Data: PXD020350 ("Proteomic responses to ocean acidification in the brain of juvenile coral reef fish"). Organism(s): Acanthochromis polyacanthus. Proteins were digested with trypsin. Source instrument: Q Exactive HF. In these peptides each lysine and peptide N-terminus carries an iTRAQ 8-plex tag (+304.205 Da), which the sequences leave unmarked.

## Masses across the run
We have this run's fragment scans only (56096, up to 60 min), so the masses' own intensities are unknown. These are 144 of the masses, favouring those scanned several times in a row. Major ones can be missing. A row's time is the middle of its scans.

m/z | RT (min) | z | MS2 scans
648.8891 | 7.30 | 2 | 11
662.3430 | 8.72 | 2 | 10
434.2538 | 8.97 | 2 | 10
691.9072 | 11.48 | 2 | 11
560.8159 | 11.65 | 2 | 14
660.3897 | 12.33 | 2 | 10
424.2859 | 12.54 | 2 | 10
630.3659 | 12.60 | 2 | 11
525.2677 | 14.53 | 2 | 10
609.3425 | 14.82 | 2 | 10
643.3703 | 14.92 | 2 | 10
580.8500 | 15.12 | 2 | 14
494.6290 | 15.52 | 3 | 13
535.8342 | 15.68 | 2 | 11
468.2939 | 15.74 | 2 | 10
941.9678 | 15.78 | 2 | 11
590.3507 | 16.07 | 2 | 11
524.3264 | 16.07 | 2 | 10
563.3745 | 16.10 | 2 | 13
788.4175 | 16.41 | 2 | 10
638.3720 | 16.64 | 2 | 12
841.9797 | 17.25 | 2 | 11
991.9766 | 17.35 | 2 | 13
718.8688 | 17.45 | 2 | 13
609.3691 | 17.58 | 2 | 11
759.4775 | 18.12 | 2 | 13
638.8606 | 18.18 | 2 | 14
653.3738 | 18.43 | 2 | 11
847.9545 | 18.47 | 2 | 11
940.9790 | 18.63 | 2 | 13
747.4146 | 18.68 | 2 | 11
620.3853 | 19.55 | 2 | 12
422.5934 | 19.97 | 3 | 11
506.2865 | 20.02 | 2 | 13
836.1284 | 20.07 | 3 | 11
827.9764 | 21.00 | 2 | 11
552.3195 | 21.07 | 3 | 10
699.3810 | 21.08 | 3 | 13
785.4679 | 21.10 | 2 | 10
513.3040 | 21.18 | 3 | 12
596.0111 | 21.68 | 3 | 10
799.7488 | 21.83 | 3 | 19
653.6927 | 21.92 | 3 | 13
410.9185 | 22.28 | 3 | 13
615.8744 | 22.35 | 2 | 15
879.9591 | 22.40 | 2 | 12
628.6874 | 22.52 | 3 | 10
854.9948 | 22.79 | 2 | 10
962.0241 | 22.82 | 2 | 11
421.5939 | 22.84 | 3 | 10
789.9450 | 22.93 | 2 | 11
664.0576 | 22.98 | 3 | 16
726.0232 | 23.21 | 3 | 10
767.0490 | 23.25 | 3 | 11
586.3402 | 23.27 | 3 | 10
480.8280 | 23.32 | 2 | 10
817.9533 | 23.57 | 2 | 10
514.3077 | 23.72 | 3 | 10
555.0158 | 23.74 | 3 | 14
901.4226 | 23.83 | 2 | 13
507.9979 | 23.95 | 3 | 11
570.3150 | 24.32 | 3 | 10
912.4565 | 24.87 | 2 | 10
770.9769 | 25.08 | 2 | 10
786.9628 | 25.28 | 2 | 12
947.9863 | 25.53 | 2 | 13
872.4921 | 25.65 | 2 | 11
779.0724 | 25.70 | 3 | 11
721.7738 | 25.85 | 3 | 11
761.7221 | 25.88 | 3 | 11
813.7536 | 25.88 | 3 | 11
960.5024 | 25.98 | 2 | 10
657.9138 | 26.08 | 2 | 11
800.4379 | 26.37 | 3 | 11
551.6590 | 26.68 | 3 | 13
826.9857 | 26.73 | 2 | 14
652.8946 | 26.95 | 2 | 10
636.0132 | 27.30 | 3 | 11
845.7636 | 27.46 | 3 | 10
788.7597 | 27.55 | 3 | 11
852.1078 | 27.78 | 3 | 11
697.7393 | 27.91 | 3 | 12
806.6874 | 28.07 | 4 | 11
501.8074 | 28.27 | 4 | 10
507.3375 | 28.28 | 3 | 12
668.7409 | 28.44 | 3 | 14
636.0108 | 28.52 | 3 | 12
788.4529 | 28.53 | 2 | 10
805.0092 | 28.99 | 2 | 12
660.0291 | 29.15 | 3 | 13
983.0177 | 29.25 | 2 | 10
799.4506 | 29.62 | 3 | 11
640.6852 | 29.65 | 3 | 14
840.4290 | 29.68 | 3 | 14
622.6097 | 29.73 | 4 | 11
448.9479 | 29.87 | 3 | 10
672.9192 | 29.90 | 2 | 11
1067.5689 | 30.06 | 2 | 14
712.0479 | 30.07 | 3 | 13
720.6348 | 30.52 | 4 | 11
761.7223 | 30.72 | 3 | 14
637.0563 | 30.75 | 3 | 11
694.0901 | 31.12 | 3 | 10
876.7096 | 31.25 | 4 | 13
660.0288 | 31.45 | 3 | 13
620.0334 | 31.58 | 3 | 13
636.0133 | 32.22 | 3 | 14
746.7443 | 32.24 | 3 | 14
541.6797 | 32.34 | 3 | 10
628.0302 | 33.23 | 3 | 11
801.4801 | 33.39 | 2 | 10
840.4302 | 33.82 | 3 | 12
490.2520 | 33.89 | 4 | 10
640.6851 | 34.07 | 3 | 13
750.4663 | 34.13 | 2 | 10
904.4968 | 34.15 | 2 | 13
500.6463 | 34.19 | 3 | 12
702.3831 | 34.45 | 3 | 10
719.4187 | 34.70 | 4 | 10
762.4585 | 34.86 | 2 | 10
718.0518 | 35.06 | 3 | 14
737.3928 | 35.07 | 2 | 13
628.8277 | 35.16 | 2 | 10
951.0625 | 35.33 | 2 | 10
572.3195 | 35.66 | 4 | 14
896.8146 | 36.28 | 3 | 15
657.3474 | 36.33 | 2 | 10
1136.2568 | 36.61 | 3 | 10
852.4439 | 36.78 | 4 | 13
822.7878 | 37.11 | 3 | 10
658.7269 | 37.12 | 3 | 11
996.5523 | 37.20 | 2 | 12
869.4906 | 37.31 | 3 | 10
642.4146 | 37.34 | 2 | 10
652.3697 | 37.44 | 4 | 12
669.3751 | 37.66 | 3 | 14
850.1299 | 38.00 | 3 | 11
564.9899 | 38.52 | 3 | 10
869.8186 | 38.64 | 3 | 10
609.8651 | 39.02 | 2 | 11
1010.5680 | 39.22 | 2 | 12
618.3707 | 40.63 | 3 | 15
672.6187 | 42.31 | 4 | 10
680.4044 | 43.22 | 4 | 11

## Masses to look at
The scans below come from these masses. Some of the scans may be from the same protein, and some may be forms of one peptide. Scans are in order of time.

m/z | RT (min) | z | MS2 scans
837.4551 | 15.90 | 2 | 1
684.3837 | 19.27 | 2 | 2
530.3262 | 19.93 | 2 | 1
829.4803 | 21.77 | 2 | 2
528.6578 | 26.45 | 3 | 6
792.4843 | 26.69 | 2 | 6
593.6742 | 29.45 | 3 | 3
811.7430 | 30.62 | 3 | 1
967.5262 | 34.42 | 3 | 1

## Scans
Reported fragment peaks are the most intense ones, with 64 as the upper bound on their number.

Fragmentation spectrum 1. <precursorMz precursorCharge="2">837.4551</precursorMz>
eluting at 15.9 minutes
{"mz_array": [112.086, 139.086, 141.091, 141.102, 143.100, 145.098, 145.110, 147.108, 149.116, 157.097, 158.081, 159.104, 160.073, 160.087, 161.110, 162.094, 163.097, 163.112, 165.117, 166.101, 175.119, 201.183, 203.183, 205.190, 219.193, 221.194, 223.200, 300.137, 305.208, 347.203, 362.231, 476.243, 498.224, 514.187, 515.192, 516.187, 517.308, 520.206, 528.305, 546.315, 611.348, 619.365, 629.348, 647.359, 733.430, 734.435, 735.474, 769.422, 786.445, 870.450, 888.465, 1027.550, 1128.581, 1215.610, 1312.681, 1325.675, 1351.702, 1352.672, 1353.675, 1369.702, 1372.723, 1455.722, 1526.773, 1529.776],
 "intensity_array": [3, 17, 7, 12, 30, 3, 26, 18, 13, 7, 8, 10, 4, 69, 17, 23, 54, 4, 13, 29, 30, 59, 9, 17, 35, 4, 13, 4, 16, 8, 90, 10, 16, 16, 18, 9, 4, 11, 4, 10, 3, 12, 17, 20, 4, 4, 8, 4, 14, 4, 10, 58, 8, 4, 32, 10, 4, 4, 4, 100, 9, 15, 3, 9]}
Ion assignments:
175.119: y1+ +R
347.203: y3+ +TA
517.308: y5+ +GI
786.445: y8+ +PAT
1027.550: y11+ +PGS
1128.581: y12+ +T
1215.610: y13+ +S
1312.681: y14+ +P
362.231: b1+ +G
546.315: b3+ +PS
647.359: b4+ +T
888.465: b7+ +PGS
769.422: y8-NH3+
528.305: b3-H2O+
629.348: b4-H2O+
870.450: b7-H2O+
619.365: a4+
112.086: immonium R-NH3
Best match: GPSTPGSPATGITAR
Confidence in the match: 99%
Source protein: Dematin actin binding protein (A0A3Q1EQI1)

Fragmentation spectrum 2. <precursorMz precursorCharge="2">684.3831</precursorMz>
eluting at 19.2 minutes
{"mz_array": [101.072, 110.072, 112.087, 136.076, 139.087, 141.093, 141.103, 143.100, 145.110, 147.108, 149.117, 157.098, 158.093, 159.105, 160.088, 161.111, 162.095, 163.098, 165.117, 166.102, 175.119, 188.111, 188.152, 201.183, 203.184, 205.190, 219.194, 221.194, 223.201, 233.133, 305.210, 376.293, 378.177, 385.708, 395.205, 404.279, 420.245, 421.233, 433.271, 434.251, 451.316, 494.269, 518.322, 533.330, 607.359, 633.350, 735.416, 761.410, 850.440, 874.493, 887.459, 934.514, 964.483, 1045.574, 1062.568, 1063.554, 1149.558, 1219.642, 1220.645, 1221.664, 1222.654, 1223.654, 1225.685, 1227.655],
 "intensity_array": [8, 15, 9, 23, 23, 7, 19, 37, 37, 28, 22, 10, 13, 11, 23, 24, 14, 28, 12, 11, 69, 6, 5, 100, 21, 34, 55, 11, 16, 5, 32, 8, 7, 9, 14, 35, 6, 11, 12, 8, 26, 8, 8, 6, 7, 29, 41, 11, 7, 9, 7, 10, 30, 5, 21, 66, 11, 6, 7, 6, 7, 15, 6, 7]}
Ion assignments:
175.119: y1+ +R
395.205: y3+ +GY
494.269: y4+ +V
607.359: y5+ +L
735.416: y6+ +Q
850.440: y7+ +D
964.483: y8+ +N
404.279: b1+ +V
518.322: b2+ +N
633.350: b3+ +D
761.410: b4+ +Q
874.493: b5+ +L
158.093: y1-NH3+
378.177: y3-NH3+
101.072: immonium Q
112.087: immonium R-NH3
136.076: immonium Y
305.210: whole tag
Best match: VNDQLVGYR
Confidence in the match: 99%
Source protein: Dematin actin binding protein (A0A3Q1EQI1)

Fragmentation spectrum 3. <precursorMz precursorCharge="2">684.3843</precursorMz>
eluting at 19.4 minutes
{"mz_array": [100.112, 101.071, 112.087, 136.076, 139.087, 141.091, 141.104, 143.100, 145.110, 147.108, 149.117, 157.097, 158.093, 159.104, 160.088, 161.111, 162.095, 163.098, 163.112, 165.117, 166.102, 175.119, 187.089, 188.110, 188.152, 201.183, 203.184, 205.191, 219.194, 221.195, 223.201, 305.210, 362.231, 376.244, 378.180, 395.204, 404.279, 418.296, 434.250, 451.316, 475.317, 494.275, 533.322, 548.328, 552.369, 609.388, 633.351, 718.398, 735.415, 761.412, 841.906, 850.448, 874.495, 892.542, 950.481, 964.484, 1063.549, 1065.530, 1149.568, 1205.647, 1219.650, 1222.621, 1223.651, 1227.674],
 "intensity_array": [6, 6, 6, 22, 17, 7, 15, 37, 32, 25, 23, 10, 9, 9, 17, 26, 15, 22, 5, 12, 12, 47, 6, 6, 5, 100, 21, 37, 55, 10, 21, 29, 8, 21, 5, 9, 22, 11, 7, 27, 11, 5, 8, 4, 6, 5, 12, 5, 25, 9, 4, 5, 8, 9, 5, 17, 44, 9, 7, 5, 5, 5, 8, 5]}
The same precursor as scan 2 and at about the same time. The peaks in common include that scan's b4+, b5+, y1+, y3+, y4+, y6+, y7+ and y8+.
Ion assignments:
175.119: y1+ +R
395.204: y3+ +GY
494.275: y4+ +V
735.415: y6+ +QL
850.448: y7+ +D
964.484: y8+ +N
404.279: b1+ +V
633.351: b3+ +ND
761.412: b4+ +Q
874.495: b5+ +L
158.093: y1-NH3+
378.180: y3-NH3+
718.398: y6-NH3+
101.071: immonium Q
112.087: immonium R-NH3
136.076: immonium Y
Best match: VNDQLVGYR
Confidence in the match: 99%
Source protein: Dematin actin binding protein (A0A3Q1EQI1)

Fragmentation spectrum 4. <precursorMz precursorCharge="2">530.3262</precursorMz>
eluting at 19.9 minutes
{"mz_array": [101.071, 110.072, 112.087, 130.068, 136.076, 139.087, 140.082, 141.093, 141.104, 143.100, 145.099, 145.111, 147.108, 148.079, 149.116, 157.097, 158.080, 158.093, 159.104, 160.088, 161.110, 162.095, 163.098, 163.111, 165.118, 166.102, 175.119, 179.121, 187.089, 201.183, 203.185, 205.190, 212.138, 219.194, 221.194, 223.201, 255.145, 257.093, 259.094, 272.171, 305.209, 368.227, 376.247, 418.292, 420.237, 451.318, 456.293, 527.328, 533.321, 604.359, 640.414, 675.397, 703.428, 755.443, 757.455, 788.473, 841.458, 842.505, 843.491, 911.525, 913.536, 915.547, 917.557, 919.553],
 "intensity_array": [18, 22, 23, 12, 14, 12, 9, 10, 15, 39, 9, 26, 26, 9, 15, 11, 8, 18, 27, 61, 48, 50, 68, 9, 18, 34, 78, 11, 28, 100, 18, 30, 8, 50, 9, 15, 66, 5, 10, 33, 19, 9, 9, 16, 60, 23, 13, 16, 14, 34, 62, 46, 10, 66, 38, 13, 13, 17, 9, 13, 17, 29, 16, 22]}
Ion assignments:
175.119: y1+ +R
272.171: y2+ +P
456.293: y4+ +AL
527.328: y5+ +A
640.414: y6+ +L
420.237: b1+ +D
533.321: b2+ +L
604.359: b3+ +A
675.397: b4+ +A
788.473: b5+ +L
158.093: y1-NH3+
255.145: y2-NH3+
368.227: y3-NH3+
112.087: immonium R-NH3
305.209: whole tag
Best match: DLAALPR
Confidence in the match: 99%
Source protein: Dematin actin binding protein (A0A3Q1EQI1)

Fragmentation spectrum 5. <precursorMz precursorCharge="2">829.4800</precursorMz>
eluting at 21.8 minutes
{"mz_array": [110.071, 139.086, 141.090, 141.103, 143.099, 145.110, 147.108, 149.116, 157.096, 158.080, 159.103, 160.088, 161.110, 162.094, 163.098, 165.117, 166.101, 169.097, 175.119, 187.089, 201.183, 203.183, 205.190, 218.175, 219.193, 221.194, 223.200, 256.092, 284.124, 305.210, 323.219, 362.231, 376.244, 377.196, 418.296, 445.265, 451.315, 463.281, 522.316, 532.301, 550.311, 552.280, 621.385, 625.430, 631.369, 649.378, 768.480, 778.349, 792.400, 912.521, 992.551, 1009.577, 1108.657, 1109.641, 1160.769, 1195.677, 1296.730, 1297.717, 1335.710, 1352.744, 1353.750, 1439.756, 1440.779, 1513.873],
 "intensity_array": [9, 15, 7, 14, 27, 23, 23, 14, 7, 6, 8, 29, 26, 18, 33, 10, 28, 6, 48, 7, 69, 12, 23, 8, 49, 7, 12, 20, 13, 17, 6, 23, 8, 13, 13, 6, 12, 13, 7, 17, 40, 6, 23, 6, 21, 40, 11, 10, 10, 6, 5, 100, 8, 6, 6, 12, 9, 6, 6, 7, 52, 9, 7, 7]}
Ion assignments:
175.119: y1+ +R
768.480: y8+
912.521: y10+ +GS
1009.577: y11+ +P
1108.657: y12+ +V
1195.677: y13+ +S
1296.730: y14+ +T
362.231: b1+ +G
463.281: b2+ +T
550.311: b3+ +S
649.378: b4+ +V
992.551: y11-NH3+
445.265: b2-H2O+
532.301: b3-H2O+
631.369: b4-H2O+
522.316: a3+
621.385: a4+
305.210: whole tag
Best match: GTSVPGSPAAAIVAR
Confidence in the match: 99%
Source protein: a variant or close relative of Dematin actin binding protein (A0A3Q1EQI1)

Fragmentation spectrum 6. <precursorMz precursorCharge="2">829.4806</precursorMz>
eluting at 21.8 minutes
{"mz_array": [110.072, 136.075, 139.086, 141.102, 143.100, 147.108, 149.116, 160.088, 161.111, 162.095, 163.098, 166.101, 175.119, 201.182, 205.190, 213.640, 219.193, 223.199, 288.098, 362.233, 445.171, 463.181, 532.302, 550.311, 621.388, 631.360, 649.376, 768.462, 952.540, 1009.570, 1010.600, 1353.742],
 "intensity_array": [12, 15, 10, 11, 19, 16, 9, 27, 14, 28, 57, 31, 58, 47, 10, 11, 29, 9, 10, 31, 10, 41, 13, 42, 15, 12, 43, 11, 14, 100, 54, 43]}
The same precursor as scan 5 and at about the same time. Shared peaks include that scan's b1+, b3+, b4+, y1+ and y11+.
Ion assignments:
175.119: y1+ +R
768.462: y8+
1009.570: y11+ +PGS
362.233: b1+ +G
550.311: b3+ +TS
649.376: b4+ +V
532.302: b3-H2O+
631.360: b4-H2O+
Best match: GTSVPGSPAAAIVAR
Confidence in the match: 90%
Source protein: a variant or close relative of Dematin actin binding protein (A0A3Q1EQI1)

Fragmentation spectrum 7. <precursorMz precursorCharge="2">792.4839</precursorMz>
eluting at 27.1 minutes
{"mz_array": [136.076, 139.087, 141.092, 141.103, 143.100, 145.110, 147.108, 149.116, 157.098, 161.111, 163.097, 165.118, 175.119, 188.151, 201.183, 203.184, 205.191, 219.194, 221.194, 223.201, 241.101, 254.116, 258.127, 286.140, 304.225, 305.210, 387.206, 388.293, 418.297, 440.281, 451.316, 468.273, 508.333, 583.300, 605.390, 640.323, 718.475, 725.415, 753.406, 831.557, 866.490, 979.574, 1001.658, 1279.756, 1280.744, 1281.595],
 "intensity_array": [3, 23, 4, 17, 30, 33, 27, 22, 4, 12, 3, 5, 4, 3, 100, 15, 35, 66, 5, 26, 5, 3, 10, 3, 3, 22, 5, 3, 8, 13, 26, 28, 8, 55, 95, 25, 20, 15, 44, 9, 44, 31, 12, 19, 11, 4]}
Ion assignments:
451.316: y1+ +K
508.333: y2+ +G
605.390: y3+ +P
718.475: y4+ +L
831.557: y5+ +I
1001.658: y7+ +GI
468.273: b1+ +Y
583.300: b2+ +D
640.323: b3+ +G
753.406: b4+ +I
866.490: b5+ +I
979.574: b6+ +L
440.281: a1+
725.415: a4+
286.140: int. DGI
136.076: immonium Y
305.210: whole tag
Best match: YDGIILPGK
Confidence in the match: 99%
Source protein: Large ribosomal subunit protein uL5 (A0A3Q1EJA3)

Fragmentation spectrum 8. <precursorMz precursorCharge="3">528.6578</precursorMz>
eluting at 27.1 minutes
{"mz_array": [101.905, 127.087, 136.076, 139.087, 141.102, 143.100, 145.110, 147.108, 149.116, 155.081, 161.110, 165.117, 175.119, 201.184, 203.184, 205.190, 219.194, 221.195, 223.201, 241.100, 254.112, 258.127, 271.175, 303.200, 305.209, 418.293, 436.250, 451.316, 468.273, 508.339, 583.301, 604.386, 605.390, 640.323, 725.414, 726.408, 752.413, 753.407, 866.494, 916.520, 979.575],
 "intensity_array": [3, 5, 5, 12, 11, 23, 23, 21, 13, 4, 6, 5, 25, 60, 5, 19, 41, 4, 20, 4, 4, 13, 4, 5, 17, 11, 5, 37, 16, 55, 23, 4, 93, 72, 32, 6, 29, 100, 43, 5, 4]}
The same neutral mass as scan 7, at another charge and at about the same time. The peaks in common include that scan's b2+, b3+, b4+, b5+, b6+, y1+, y2+ and y3+.
Ion assignments:
451.316: y1+ +K
508.339: y2+ +G
605.390: y3+ +P
303.200: y3++
468.273: b1+ +Y
583.301: b2+ +D
640.323: b3+ +G
753.407: b4+ +I
866.494: b5+ +I
979.575: b6+ +L
725.414: a4+
127.087: int. PG-CO
155.081: int. PG
136.076: immonium Y
Best match: YDGIILPGK
Confidence in the match: 99%
Source protein: Large ribosomal subunit protein uL5 (A0A3Q1EJA3)

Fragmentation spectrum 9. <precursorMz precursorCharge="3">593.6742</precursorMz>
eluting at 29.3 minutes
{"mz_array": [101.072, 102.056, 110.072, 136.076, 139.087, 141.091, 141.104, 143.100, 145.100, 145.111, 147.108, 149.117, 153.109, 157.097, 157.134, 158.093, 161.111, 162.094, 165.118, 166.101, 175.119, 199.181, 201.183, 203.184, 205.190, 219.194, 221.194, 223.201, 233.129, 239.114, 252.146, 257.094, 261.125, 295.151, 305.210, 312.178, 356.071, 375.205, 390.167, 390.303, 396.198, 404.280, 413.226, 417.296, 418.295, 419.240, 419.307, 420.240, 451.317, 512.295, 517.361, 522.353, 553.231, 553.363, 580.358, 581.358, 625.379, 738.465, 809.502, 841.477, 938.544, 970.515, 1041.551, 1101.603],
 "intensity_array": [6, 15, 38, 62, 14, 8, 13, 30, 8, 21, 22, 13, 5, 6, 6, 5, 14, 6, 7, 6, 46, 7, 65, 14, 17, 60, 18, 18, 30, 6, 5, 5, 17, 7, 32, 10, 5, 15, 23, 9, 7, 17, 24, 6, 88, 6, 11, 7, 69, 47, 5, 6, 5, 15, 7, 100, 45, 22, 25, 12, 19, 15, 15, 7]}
Ion assignments:
175.119: y1+ +R
312.178: y2+ +H
413.226: y3+ +T
512.295: y4+ +V
625.379: y5+ +I
738.465: y6+ +L
809.502: y7+ +A
938.544: y8+ +E
1101.603: y9+ +Y
418.295: b1+ +I
581.358: b2+ +Y
841.477: b4+ +PY
970.515: b5+ +E
1041.551: b6+ +A
158.093: y1-NH3+
295.151: y2-NH3+
396.198: y3-NH3+
390.303: a1+
553.363: a2+
233.129: int. YP-CO
239.114: int. TH
261.125: int. YP
390.167: int. PYE
553.231: int. YPYE
102.056: immonium E
110.072: immonium H
136.076: immonium Y
305.210: whole tag
Best match: IYPYEALIVTHR
Confidence in the match: 99%
Source protein: Dematin actin binding protein (A0A3Q1EQI1)

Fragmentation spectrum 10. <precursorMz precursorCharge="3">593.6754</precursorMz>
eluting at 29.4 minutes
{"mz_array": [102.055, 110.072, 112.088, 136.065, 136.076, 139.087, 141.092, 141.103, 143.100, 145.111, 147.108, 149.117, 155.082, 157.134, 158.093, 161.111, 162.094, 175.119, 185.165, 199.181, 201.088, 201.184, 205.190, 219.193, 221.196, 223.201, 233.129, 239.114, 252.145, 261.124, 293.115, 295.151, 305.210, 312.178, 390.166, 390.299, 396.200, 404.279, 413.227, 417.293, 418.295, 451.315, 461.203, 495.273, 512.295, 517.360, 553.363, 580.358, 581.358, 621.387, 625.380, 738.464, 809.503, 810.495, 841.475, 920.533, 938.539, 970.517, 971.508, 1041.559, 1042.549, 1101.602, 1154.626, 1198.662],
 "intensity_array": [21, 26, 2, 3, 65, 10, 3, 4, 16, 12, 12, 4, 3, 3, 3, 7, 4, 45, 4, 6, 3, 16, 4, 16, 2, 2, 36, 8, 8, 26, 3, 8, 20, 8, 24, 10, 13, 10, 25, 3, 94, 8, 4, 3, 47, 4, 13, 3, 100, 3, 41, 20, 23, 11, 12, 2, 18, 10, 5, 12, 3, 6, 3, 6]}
Same precursor as scan 9 and at about the same time. Recurring here: scan 9's y2+, y3+, y4+, y5+, y6+, y7+, y8+ and y9+.
Ion assignments:
175.119: y1+ +R
312.178: y2+ +H
413.227: y3+ +T
512.295: y4+ +V
625.380: y5+ +I
738.464: y6+ +L
809.503: y7+ +A
938.539: y8+ +E
1101.602: y9+ +Y
1198.662: y10+ +P
418.295: b1+ +I
581.358: b2+ +Y
841.475: b4+ +PY
970.517: b5+ +E
1041.559: b6+ +A
1154.626: b7+ +L
158.093: y1-NH3+
295.151: y2-NH3+
396.200: y3-NH3+
495.273: y4-NH3+
920.533: y8-H2O+
390.299: a1+
553.363: a2+
201.088: int. EA
233.129: int. YP-CO
239.114: int. TH
261.124: int. YP
293.115: int. YE
390.166: int. PYE
461.203: int. PYEA
102.055: immonium E
110.072: immonium H
112.088: immonium R-NH3
136.076: immonium Y
Best match: IYPYEALIVTHR
Confidence in the match: 99%
Source protein: Dematin actin binding protein (A0A3Q1EQI1)

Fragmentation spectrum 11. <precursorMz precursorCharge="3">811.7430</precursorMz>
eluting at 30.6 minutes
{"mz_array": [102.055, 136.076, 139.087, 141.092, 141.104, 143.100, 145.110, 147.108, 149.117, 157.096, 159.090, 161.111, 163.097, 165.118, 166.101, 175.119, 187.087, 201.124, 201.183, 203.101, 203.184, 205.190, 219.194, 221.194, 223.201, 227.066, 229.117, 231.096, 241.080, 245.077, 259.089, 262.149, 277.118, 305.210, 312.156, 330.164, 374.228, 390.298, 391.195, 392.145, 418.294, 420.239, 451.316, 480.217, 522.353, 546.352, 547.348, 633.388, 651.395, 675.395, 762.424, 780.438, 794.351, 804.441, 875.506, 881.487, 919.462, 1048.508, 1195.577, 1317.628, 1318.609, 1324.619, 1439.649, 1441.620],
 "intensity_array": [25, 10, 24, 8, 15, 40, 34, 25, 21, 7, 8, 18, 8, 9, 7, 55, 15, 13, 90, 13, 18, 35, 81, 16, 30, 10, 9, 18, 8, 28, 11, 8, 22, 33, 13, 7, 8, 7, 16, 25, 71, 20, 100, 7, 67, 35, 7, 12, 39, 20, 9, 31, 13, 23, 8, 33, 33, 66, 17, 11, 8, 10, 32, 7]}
Ion assignments:
451.316: y1+ +K
522.353: y2+ +A
651.395: y3+ +E
780.438: y4+ +E
881.487: y5+ +T
418.294: b1+ +L
546.352: b2+ +Q
675.395: b3+ +E
804.441: b4+ +E
919.462: b5+ +D
1048.508: b6+ +E
1195.577: b7+ +F
1324.619: b8+ +E
1439.649: b9+ +D
633.388: y3-H2O+
762.424: y4-H2O+
390.298: a1+
312.156: int. DLT-H2O
330.164: int. DLT
392.145: int. DEF
102.055: immonium E
305.210: whole tag
Best match: LQEEDEFEDLTEEAK
Confidence in the match: 99%
Source protein: Dematin actin binding protein (A0A3Q1EQI1)

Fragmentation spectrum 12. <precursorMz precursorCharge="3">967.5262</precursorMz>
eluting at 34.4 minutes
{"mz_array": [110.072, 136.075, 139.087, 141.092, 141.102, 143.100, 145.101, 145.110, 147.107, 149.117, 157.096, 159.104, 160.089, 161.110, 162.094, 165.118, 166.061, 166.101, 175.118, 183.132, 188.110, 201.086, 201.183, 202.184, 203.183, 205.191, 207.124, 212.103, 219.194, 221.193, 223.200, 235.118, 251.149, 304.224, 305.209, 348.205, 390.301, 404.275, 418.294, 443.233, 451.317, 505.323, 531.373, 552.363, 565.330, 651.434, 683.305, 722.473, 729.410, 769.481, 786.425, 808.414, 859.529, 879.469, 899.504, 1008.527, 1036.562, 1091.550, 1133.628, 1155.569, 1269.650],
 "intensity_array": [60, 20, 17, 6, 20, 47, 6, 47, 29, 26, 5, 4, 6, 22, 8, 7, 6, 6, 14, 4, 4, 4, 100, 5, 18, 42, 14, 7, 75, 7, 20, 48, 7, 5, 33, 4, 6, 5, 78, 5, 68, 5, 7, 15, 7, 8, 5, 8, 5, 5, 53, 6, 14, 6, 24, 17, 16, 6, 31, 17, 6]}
Ion assignments: nothing assigned
Best match: no peptide assigned

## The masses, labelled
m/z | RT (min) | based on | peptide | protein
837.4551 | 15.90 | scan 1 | GPSTPGSPATGITAR | Dematin actin binding protein (A0A3Q1EQI1)
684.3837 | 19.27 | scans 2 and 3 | VNDQLVGYR | Dematin actin binding protein (A0A3Q1EQI1)
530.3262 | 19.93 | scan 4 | DLAALPR | Dematin actin binding protein (A0A3Q1EQI1)
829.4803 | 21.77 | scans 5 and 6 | GTSVPGSPAAAIVAR | a variant or close relative of Dematin actin binding protein (A0A3Q1EQI1)
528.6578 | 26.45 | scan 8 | YDGIILPGK | Large ribosomal subunit protein uL5 (A0A3Q1EJA3)
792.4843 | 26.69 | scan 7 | YDGIILPGK | Large ribosomal subunit protein uL5 (A0A3Q1EJA3)
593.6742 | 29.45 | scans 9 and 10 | IYPYEALIVTHR | Dematin actin binding protein (A0A3Q1EQI1)
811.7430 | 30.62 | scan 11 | LQEEDEFEDLTEEAK | Dematin actin binding protein (A0A3Q1EQI1)
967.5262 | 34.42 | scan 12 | unlabelled | -

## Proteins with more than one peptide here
- Scans 1, 2, 3, 4, 5, 6, 9, 10 and 11: 6 peptides of Dematin actin binding protein (A0A3Q1EQI1) or of its close relatives.